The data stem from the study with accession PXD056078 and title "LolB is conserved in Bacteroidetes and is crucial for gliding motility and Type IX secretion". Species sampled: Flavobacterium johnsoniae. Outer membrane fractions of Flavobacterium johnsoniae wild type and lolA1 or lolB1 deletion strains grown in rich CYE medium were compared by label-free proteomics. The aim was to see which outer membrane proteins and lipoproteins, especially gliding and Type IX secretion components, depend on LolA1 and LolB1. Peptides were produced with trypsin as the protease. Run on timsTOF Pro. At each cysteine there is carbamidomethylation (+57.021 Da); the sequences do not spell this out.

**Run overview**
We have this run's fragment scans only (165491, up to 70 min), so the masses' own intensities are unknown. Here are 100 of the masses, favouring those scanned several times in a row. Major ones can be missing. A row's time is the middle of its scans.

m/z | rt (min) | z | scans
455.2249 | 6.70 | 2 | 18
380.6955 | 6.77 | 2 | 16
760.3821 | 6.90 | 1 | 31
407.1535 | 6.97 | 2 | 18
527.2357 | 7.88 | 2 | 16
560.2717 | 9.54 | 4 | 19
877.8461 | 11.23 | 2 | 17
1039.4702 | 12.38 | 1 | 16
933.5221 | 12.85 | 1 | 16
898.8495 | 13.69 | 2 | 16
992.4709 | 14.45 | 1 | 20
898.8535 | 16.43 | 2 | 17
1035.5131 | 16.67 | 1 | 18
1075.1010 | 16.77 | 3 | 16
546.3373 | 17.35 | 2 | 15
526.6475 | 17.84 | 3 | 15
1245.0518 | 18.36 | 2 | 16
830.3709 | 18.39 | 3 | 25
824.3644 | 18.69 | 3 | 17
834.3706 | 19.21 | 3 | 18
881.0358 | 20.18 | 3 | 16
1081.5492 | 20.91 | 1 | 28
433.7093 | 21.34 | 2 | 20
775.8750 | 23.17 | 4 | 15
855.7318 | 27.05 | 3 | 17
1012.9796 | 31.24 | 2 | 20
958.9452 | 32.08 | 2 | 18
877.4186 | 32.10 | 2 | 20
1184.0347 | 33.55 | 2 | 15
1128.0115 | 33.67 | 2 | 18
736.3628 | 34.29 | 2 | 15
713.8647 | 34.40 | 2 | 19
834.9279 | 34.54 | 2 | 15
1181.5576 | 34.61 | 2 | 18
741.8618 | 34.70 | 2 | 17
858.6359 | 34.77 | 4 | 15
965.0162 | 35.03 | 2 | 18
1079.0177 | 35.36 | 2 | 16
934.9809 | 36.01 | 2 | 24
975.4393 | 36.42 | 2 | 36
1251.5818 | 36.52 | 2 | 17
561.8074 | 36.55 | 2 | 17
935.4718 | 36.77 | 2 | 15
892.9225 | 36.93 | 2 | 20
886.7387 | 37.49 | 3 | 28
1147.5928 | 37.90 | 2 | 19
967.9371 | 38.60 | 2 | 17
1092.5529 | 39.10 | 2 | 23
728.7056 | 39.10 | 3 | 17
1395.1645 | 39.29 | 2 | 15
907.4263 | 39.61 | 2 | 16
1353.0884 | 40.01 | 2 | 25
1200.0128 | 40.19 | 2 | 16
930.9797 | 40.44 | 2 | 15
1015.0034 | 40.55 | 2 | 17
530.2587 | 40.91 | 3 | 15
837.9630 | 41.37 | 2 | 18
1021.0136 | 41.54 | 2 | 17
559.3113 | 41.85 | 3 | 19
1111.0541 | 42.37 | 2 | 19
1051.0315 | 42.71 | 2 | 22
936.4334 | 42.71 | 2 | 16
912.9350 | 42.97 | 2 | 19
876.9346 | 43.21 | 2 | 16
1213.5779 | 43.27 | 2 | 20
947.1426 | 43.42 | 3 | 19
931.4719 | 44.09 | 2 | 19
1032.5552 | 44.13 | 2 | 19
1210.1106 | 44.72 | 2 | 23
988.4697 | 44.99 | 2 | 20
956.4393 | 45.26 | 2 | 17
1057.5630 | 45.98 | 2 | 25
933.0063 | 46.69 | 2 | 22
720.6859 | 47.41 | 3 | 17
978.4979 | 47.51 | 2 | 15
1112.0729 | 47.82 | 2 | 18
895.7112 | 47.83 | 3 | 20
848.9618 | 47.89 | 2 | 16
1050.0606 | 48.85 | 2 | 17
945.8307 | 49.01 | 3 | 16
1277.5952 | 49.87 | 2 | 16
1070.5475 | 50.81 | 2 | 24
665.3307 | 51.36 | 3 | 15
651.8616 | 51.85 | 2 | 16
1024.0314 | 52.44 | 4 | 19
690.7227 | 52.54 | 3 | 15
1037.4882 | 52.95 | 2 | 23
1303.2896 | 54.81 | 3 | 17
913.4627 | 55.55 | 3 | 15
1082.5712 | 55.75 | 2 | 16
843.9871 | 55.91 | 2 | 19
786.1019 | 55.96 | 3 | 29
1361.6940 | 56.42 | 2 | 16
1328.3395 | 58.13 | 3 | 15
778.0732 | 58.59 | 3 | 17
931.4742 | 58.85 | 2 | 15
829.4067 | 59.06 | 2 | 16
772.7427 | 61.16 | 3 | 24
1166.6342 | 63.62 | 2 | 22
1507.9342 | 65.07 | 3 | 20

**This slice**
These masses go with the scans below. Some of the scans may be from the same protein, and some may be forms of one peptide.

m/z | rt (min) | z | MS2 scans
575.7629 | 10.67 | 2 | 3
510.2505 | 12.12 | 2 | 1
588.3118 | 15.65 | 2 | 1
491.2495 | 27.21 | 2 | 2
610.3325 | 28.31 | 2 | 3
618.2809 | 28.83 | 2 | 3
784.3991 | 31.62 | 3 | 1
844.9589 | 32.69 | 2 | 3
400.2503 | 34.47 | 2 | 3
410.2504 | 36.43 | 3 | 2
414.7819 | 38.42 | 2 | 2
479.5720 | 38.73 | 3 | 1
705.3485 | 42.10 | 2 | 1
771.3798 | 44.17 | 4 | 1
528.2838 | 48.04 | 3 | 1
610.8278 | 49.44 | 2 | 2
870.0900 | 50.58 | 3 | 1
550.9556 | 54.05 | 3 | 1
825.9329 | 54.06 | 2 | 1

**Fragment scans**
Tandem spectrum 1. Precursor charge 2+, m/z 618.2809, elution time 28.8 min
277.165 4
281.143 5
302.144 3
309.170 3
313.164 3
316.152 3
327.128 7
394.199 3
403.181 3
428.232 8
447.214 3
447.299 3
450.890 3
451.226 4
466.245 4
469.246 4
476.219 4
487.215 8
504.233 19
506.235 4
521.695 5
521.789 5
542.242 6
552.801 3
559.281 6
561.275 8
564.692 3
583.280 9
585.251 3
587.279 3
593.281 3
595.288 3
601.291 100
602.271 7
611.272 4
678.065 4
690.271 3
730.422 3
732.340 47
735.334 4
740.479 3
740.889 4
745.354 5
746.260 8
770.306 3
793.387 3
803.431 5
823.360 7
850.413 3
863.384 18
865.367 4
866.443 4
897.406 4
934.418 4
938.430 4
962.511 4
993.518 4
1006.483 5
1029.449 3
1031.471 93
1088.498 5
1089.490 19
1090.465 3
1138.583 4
Interpretation: FGPAMMPGGDQK
Confidence in the match: 99%
Ion assignments:
- b3, 302.144
- y4, 447.214
- y5-NH3, 487.215
- b5, 504.233
- y6-H2O, 583.280
- y6, 601.291
- y7, 732.340
- y8, 863.384
- y9, 934.418
- y10, 1031.471
- y11, 1088.498

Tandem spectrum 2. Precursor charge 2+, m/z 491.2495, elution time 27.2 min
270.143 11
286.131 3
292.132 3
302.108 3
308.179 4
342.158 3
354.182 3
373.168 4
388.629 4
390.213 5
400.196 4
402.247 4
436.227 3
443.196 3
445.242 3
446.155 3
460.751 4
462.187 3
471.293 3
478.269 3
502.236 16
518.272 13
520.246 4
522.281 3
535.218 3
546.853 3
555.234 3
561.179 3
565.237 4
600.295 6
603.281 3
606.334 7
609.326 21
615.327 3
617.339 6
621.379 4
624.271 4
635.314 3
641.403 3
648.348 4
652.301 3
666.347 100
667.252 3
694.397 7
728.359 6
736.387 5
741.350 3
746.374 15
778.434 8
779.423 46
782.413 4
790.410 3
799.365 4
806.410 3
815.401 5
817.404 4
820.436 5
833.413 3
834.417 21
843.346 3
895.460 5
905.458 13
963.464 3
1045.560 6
Interpretation: SDLGSEFVK
Confidence in the match: 80%
Ion assignments:
- b4, 373.168
- y7++, 390.213
- y4, 522.281
- y5, 609.326
- y6-H2O, 648.348
- y6, 666.347
- y7, 779.423

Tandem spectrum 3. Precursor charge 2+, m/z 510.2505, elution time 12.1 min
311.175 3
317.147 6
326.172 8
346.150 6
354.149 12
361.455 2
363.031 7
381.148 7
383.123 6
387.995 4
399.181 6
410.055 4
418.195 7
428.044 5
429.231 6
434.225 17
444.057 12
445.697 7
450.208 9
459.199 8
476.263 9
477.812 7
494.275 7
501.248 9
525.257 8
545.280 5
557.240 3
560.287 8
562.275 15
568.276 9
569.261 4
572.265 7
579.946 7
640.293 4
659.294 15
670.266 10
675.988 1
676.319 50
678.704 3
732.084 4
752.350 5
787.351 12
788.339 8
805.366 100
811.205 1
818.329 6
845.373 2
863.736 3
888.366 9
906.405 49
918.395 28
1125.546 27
Interpretation: LTENQAGMR
Confidence in the match: 99%
Ion assignments:
- b3-H2O, 326.172
- y3-NH3, 346.150
- y4, 434.225
- precursor-H2O++, 501.248
- y5, 562.275
- b5-H2O, 568.276
- b5-NH3, 569.261
- b6-NH3, 640.293
- y6-NH3, 659.294
- y6, 676.319
- y7-H2O, 787.351
- y7-NH3, 788.339
- y7, 805.366
- b8, 845.373
- y8, 906.405

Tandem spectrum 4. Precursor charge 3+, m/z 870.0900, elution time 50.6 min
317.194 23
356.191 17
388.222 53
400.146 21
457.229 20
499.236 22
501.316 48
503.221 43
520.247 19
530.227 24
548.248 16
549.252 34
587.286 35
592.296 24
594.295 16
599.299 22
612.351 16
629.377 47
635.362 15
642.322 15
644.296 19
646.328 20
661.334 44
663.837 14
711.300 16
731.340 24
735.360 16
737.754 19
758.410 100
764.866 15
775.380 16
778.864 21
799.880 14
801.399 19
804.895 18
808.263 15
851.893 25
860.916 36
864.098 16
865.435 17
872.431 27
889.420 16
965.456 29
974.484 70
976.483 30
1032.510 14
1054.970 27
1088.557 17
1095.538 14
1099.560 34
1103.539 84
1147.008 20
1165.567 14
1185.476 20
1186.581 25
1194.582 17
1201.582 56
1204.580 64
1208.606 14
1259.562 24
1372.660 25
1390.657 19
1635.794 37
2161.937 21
Interpretation: ANTNFLNLQTTWTESEEQIAAAR
Confidence in the match: 99%
Ion assignments:
- y3, 317.194
- internal NLQ, 356.191
- y5, 501.316
- b5-H2O, 530.227
- b5, 548.248
- y6-NH3, 612.351
- y6, 629.377
- b6-NH3, 644.296
- b6, 661.334
- y7, 758.410
- b7, 775.380
- y15-H2O++, 851.893
- y15++, 860.916
- precursor-H2O+++, 864.098
- y17-H2O++, 965.456
- y9, 974.484
- y19-H2O++, 1095.538
- b10-H2O, 1099.560
- y10, 1103.539
- y11-H2O, 1186.581
- b11-NH3, 1201.582
- y11, 1204.580
- y12-H2O, 1372.660
- y12, 1390.657

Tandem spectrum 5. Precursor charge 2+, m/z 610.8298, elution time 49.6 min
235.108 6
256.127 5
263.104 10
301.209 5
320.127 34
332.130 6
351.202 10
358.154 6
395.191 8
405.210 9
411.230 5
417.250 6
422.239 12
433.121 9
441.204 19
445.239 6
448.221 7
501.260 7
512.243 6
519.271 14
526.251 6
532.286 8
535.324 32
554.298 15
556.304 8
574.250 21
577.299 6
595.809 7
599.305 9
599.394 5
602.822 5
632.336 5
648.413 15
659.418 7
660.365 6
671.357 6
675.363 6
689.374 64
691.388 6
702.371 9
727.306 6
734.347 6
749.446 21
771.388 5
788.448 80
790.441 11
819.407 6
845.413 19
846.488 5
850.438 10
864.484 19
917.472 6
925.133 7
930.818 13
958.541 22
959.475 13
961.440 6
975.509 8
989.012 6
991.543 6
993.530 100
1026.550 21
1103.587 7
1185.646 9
Interpretation: DFGIVGLGVMGR
Confidence in the match: 65%
Ion assignments:
- a2, 235.108
- b2, 263.104
- b3, 320.127
- internal FGIV, 417.250
- y5, 519.271
- b5, 532.286
- y7, 689.374
- b7, 702.371
- y8, 788.448
- y10, 958.541

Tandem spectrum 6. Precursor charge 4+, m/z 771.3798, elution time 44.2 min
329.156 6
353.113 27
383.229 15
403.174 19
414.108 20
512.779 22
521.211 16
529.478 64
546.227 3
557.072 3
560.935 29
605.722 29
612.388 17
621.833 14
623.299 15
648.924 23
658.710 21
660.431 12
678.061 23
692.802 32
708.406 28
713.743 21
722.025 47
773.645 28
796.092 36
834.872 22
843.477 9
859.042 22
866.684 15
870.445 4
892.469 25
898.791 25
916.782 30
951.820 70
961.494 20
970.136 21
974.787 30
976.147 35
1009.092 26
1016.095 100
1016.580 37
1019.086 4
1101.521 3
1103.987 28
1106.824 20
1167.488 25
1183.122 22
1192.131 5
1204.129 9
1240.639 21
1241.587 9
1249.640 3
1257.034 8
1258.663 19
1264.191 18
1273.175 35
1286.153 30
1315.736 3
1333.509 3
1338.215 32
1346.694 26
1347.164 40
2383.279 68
Interpretation: no confident match

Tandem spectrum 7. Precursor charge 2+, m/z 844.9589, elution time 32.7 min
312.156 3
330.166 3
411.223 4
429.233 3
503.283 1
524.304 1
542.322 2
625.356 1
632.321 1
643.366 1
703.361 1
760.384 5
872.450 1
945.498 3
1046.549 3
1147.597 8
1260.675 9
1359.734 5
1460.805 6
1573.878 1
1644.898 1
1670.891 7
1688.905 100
Interpretation: VITDLTNNKGAWTQK
Confidence in the match: 60%
Ion assignments:
- b4-H2O, 411.223
- b4, 429.233
- b5-H2O, 524.304
- b5, 542.322
- b6-H2O, 625.356
- b6, 643.366
- y9, 1046.549
- y10, 1147.597
- y11, 1260.675
- precursor, 1688.905

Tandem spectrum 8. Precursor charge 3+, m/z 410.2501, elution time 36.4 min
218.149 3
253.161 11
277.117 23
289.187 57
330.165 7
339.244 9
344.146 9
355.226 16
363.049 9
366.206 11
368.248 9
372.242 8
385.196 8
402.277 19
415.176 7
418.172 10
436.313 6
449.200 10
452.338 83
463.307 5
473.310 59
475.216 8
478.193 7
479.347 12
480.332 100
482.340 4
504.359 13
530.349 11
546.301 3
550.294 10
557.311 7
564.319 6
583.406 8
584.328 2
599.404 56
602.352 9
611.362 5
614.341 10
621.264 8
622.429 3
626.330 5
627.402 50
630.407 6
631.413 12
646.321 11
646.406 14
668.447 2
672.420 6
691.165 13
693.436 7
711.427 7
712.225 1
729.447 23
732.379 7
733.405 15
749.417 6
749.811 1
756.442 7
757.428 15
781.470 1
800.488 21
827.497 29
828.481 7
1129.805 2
Interpretation: LRPIFEAIAAK
Confidence in the match: 99%
Ion assignments:
- y2, 218.149
- b2-NH3, 253.161
- y3, 289.187
- a3, 339.244
- y7-H2O++, 366.206
- y4, 402.277
- a4, 452.338
- b4-NH3, 463.307
- y5, 473.310
- b4, 480.332
- a5, 599.404
- y6, 602.352
- b5, 627.402
- y7-NH3, 732.379
- y7, 749.417
- b6, 756.442

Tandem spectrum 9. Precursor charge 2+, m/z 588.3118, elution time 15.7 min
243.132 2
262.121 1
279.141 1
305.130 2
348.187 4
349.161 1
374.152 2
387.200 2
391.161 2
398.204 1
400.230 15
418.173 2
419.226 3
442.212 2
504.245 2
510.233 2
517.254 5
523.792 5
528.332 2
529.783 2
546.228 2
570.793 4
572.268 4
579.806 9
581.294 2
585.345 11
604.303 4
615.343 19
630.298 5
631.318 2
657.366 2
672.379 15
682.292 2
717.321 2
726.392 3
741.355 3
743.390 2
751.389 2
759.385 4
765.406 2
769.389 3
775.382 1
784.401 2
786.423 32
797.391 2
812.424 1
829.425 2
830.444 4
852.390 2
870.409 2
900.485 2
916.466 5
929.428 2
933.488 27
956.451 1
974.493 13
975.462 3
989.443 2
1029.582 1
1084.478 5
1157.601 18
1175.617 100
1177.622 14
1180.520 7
Interpretation: ELFNSGKPQR
Confidence in the match: 99%
Ion assignments:
- b2, 243.132
- internal NSGK, 387.200
- y3, 400.230
- b4, 504.245
- y9++, 523.792
- y4, 528.332
- precursor-NH3++, 579.806
- y5, 585.345
- y6, 672.379
- y7-NH3, 769.389
- y7, 786.423
- y8-NH3, 916.466
- y8, 933.488
- precursor, 1175.617

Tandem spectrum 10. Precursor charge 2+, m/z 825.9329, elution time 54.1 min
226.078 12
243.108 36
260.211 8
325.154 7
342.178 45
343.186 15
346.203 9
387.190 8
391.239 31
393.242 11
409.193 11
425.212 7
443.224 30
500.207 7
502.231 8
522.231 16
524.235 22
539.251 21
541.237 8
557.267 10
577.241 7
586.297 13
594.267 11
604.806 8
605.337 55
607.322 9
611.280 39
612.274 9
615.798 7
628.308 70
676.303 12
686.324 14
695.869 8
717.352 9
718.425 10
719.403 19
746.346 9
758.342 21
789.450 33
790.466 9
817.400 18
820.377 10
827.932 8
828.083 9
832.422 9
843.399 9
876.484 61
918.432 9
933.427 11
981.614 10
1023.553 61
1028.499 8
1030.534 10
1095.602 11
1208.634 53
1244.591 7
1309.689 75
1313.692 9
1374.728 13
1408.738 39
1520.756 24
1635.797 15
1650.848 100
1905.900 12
Interpretation: NQVTNAFSAIDVMLK
Confidence in the match: 99%
Ion assignments:
- b2-NH3, 226.078
- b2, 243.108
- b3-NH3, 325.154
- b3, 342.178
- internal SAID, 387.190
- y3, 391.239
- b4-H2O, 425.212
- b4, 443.224
- b5-H2O, 539.251
- b5, 557.267
- y5, 605.337
- b6-NH3, 611.280
- b6, 628.308
- y13-H2O++, 695.869
- y6, 718.425
- b7-NH3, 758.342
- y7, 789.450
- precursor-NH3++, 817.400
- y8, 876.484
- b9, 933.427
- y9, 1023.553
- b10-H2O, 1028.499
- y11, 1208.634
- y12, 1309.689
- y13, 1408.738
- precursor, 1650.848

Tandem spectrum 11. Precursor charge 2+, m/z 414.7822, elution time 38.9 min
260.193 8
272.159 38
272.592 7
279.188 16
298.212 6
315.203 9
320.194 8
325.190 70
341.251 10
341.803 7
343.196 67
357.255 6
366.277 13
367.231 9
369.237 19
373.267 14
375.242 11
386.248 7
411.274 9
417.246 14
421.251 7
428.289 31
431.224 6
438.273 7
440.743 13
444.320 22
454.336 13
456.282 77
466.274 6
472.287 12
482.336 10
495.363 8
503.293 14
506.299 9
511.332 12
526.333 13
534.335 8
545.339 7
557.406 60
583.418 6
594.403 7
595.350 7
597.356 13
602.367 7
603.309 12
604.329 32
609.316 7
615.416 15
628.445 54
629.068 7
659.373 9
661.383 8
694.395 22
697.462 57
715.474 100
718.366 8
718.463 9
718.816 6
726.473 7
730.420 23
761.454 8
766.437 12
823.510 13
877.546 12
Interpretation: ISALALIK
Confidence in the match: 99%
Ion assignments:
- y2, 260.193
- b3, 272.159
- internal LAL, 298.212
- internal SALA, 343.196
- b4-H2O, 367.231
- a5, 428.289
- b5-H2O, 438.273
- y4, 444.320
- b5, 456.282
- y5, 557.406
- y6, 628.445
- y7-H2O, 697.462
- y7, 715.474

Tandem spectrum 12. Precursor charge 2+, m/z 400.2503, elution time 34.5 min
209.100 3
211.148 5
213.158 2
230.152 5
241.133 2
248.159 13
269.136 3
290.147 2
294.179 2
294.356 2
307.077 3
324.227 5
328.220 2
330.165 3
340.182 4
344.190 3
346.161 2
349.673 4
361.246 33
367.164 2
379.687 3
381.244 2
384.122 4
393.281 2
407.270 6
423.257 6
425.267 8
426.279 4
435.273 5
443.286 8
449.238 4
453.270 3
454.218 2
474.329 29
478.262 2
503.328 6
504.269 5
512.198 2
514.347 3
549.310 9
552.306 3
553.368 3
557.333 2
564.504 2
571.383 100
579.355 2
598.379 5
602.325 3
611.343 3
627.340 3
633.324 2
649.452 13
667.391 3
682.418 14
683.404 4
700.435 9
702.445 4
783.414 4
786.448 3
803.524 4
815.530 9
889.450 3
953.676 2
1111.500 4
Interpretation: DIIPLTK
Confidence in the match: 30%
Other contenders: DIPILTK (prob. 20%)
The order of two neighbouring residues is in doubt.
Ion assignments (top candidate):
- y2-H2O, 230.152
- y2, 248.159
- internal IIP, 324.227
- y3, 361.246
- y5-H2O, 553.368
- y5, 571.383

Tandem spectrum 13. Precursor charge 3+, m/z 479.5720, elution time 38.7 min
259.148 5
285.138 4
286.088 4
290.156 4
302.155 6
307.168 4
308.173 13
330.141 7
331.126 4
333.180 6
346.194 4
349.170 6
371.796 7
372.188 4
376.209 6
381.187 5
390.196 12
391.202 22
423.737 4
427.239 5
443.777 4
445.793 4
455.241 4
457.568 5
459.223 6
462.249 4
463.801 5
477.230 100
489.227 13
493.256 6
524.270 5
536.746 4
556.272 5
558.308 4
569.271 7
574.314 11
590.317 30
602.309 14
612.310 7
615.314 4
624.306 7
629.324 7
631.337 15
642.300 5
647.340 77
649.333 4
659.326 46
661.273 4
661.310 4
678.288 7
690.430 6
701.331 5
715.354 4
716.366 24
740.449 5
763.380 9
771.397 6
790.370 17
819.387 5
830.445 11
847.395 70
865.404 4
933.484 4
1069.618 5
Interpretation: GIHFFGMGISGGEK
Confidence in the match: 99%
Ion assignments:
- b3-H2O, 290.156
- internal MGI, 302.155
- b3, 308.173
- internal SGGE, 331.126
- y3, 333.180
- y4-H2O, 372.188
- y4, 390.196
- b4, 455.241
- y5-H2O, 459.223
- y5, 477.230
- internal HFFG, 489.227
- y11-H2O++, 556.272
- a5, 574.314
- y6, 590.317
- b5, 602.309
- y7-H2O, 629.324
- a6, 631.337
- y7, 647.340
- b6, 659.326
- b7, 790.370
- b8, 847.395

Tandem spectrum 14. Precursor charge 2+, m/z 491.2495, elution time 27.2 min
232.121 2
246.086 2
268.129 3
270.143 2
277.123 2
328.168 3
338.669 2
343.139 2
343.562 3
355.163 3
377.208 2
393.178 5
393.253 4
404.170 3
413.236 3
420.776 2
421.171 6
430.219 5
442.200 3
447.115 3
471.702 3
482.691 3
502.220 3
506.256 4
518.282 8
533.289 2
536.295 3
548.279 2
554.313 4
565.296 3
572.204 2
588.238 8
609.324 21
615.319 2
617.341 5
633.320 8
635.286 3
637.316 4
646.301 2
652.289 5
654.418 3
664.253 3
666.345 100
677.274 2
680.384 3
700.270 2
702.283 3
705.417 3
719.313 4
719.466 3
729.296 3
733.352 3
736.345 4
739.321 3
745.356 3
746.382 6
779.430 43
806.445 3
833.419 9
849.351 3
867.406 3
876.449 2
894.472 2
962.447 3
Interpretation: SDLGSEFVK
Confidence in the match: 99%
Ion assignments:
- b4-H2O, 355.163
- y3, 393.253
- internal GSEF, 421.171
- y5, 609.324
- y6, 666.345
- y7, 779.430
- y8-H2O, 876.449

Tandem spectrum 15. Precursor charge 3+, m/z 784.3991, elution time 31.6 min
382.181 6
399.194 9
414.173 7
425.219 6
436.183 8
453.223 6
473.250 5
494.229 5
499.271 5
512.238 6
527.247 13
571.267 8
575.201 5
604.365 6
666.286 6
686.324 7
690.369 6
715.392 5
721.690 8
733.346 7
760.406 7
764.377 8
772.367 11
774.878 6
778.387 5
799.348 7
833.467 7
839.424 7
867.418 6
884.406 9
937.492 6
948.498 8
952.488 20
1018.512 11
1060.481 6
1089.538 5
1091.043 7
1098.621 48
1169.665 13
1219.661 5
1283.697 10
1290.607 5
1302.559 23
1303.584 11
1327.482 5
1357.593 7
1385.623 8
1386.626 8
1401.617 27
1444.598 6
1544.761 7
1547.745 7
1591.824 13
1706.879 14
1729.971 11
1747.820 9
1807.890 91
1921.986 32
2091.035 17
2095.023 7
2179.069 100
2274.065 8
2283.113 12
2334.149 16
Interpretation: ATSGNLTDDEKASLDTQLSSAVK
Confidence in the match: 90%
Ion assignments:
- b6-NH3, 527.247
- y6, 604.365
- y7-NH3, 715.392
- precursor-H2O+++, 778.387
- y8, 833.467
- y9, 948.498
- y18-NH3++, 952.488
- y12, 1219.661
- b14-NH3, 1386.626
- y15, 1591.824
- b17, 1747.820
- y17, 1807.890
- y21, 2179.069

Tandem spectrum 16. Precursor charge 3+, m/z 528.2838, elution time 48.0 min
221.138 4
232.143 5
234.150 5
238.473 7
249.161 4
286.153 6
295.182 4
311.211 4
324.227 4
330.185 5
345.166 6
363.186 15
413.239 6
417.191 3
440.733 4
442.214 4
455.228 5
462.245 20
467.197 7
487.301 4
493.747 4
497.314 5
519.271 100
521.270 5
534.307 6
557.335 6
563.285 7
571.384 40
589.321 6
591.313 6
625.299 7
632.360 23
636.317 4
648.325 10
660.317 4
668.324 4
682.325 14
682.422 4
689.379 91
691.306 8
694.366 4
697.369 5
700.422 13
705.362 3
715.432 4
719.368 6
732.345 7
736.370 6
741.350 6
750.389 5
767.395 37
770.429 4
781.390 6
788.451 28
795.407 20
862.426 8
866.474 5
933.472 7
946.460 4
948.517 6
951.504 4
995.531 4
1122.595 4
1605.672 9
Interpretation: SKFDFGIVGLGVMGR
Confidence in the match: 99%
Ion assignments:
- y2, 232.143
- y3, 363.186
- y4, 462.245
- internal FDFG, 467.197
- y5, 519.271
- b5, 625.299
- y6, 632.360
- b6, 682.325
- y7, 689.379
- y8, 788.451
- b7, 795.407
- b9-H2O, 933.472
- b9, 951.504

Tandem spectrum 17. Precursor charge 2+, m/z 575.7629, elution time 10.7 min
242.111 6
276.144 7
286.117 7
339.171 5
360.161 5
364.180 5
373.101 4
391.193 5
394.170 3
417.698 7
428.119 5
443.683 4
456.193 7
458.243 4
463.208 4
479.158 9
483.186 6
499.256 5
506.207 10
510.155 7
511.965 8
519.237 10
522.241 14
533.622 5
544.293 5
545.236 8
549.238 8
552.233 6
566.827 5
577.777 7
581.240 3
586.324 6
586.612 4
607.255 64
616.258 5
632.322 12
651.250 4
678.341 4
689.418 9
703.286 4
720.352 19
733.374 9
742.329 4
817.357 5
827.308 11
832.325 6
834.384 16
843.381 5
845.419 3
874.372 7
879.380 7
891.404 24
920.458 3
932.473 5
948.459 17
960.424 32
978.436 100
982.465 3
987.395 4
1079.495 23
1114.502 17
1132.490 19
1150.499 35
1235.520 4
Interpretation: ATSGNLTDDEK
Confidence in the match: 99%
Ion assignments:
- b3-H2O, 242.111
- y7++, 417.698
- y4, 506.207
- y5, 607.255
- y6, 720.352
- b8-H2O, 742.329
- y7-NH3, 817.357
- y7, 834.384
- y8-NH3, 874.372
- y8, 891.404
- y9-H2O, 960.424
- y9, 978.436
- b10-NH3, 987.395
- y10, 1079.495

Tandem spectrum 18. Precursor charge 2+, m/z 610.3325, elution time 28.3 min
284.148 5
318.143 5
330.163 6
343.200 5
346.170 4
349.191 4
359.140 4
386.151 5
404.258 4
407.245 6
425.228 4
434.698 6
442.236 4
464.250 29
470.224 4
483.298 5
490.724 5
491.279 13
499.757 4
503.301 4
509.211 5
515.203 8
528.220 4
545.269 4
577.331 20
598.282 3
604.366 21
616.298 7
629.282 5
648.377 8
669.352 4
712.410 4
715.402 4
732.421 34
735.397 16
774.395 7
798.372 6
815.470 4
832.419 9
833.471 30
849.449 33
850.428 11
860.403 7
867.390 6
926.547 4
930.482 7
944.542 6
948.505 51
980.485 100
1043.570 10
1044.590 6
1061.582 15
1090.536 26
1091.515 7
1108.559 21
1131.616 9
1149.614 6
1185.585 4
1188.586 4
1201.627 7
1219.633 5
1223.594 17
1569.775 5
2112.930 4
Relative to scan 15, this peptide measures about 1131.53 Da lighter. Shared peaks include that scan's y6, y8 and y9. Shifted by that mass: that scan's b17 to 616.298 (b6 here).
Interpretation: ASLDTQLSSAVK
Confidence in the match: 99%
Ion assignments:
- internal LDT, 330.163
- internal TQL, 343.200
- y4, 404.258
- b5-H2O, 470.224
- y5, 491.279
- b6-H2O, 598.282
- y6, 604.366
- b6, 616.298
- y7-NH3, 715.402
- y7, 732.421
- y8-H2O, 815.470
- y8, 833.471
- y9-H2O, 930.482
- y9, 948.505
- y10-H2O, 1043.570
- y10, 1061.582
Looks chimeric with: IQMNSAIGPYK/2 at m/z 611.32, with y4 464.250, y5 577.331, y8 849.449, y9 980.485

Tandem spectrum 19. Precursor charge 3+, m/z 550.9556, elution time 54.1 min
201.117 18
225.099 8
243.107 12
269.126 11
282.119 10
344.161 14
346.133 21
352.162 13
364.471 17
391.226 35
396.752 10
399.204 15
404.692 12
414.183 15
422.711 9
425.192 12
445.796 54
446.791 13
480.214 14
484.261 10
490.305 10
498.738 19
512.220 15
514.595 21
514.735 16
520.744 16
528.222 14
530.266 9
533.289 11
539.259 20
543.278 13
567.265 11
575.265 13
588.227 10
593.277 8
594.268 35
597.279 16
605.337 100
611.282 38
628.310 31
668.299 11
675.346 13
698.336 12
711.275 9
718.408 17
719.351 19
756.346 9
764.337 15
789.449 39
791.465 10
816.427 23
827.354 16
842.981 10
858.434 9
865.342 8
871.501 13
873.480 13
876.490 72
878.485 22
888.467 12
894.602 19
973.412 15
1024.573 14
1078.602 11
The same neutral mass as scan 10, in a different charge state and at about the same time. Recurring here: that scan's b2, b6, y5, y6, y7 and y8.
Interpretation: NQVTNAFSAIDVMLK
Confidence in the match: 99%
Ion assignments:
- b2-H2O, 225.099
- b2, 243.107
- y4, 490.305
- b5-H2O, 539.259
- y5, 605.337
- b6-NH3, 611.282
- b6, 628.310
- y6, 718.408
- y7, 789.449
- y8, 876.490

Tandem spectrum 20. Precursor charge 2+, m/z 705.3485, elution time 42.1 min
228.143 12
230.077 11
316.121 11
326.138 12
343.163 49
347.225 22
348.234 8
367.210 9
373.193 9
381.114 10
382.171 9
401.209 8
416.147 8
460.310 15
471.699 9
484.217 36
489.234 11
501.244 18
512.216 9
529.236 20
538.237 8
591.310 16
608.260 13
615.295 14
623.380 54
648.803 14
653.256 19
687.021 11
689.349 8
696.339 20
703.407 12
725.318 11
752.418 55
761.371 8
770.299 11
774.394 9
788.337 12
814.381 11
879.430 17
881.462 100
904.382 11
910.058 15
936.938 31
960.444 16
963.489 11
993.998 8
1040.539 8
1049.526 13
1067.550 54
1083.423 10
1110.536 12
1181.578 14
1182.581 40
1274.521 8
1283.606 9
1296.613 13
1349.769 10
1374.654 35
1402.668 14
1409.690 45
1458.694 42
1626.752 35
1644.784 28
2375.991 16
Interpretation: LNDWEEYITVK
Confidence in the match: 99%
Ion assignments:
- internal ND, 230.077
- b3-NH3, 326.138
- b3, 343.163
- y3, 347.225
- y4, 460.310
- a4, 501.244
- b4-NH3, 512.216
- b4, 529.236
- y5, 623.380
- y10++, 648.803
- precursor-H2O++, 696.339
- y6, 752.418
- b6-NH3, 770.299
- y7, 881.462
- y8-H2O, 1049.526
- y8, 1067.550
- y9, 1182.581
- y10, 1296.613
- precursor, 1409.690
Looks chimeric with: ELDLWGGYAYDESKDVVR/3 at m/z 705.67, with y6 703.407, y9 1110.536, y10 1181.578, y13 1458.694

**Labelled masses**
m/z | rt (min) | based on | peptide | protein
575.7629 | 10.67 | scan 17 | ATSGNLTDDEK | LemA family protein (A5FI19)
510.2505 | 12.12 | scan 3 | LTENQAGMR | 6-phosphogluconate dehydrogenase, decarboxylating (A5FAH3)
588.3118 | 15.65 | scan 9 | ELFNSGKPQR | Phage repressor (A5FI65)
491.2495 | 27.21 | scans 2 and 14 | SDLGSEFVK | Phage repressor (A5FI65)
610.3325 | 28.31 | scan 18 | ASLDTQLSSAVK | LemA family protein (A5FI19)
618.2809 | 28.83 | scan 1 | FGPAMMPGGDQK | 6-phosphogluconate dehydrogenase, decarboxylating (A5FAH3)
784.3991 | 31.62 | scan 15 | ATSGNLTDDEKASLDTQLSSAVK | LemA family protein (A5FI19)
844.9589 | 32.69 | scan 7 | VITDLTNNKGAWTQK (uncertain) | Uncharacterized protein (A0A1M7ACI3), if the peptide is right
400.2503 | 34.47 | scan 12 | DIIPLTK (only a guess) | Uncharacterized protein (A0A1M7ACI3), if the peptide is right
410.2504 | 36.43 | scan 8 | LRPIFEAIAAK | 6-phosphogluconate dehydrogenase, decarboxylating (A5FAH3)
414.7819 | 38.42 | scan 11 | ISALALIK | Phage repressor (A5FI65)
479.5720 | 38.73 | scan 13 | GIHFFGMGISGGEK | 6-phosphogluconate dehydrogenase, decarboxylating (A5FAH3)
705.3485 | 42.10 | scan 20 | LNDWEEYITVK | Phage repressor (A5FI65)
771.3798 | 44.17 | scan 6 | unassigned | -
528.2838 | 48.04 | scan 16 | SKFDFGIVGLGVMGR | 6-phosphogluconate dehydrogenase, decarboxylating (A5FAH3)
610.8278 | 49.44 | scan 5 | DFGIVGLGVMGR (uncertain) | 6-phosphogluconate dehydrogenase, decarboxylating (A5FAH3), if the peptide is right
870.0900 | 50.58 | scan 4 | ANTNFLNLQTTWTESEEQIAAAR | LemA family protein (A5FI19)
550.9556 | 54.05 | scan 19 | NQVTNAFSAIDVMLK | LemA family protein (A5FI19)
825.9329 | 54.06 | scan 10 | NQVTNAFSAIDVMLK | LemA family protein (A5FI19)

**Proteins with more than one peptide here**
- Scans 1, 3, 8, 13 and 16: 5 peptides of 6-phosphogluconate dehydrogenase, decarboxylating (Fjoh_4799, A5FAH3). These scans cover residues 2-16, 120-133, 137-148, 153-163 and 398-406 of its 469 residues. Scan 5 may belong here too.
- Scans 4, 10, 15, 17, 18 and 19: 5 peptides of LemA family protein (Fjoh_2124, A5FI19). These scans cover residues 27-41, 75-97 and 111-133 of its 185 residues.
- Scans 9, 11, 14 and 20: 4 peptides of Phage repressor (Fjoh_2075, A5FI65). These scans cover residues 99-108, 164-174, 179-187 and 205-212 of its 221 residues. Scan 2 may belong here too.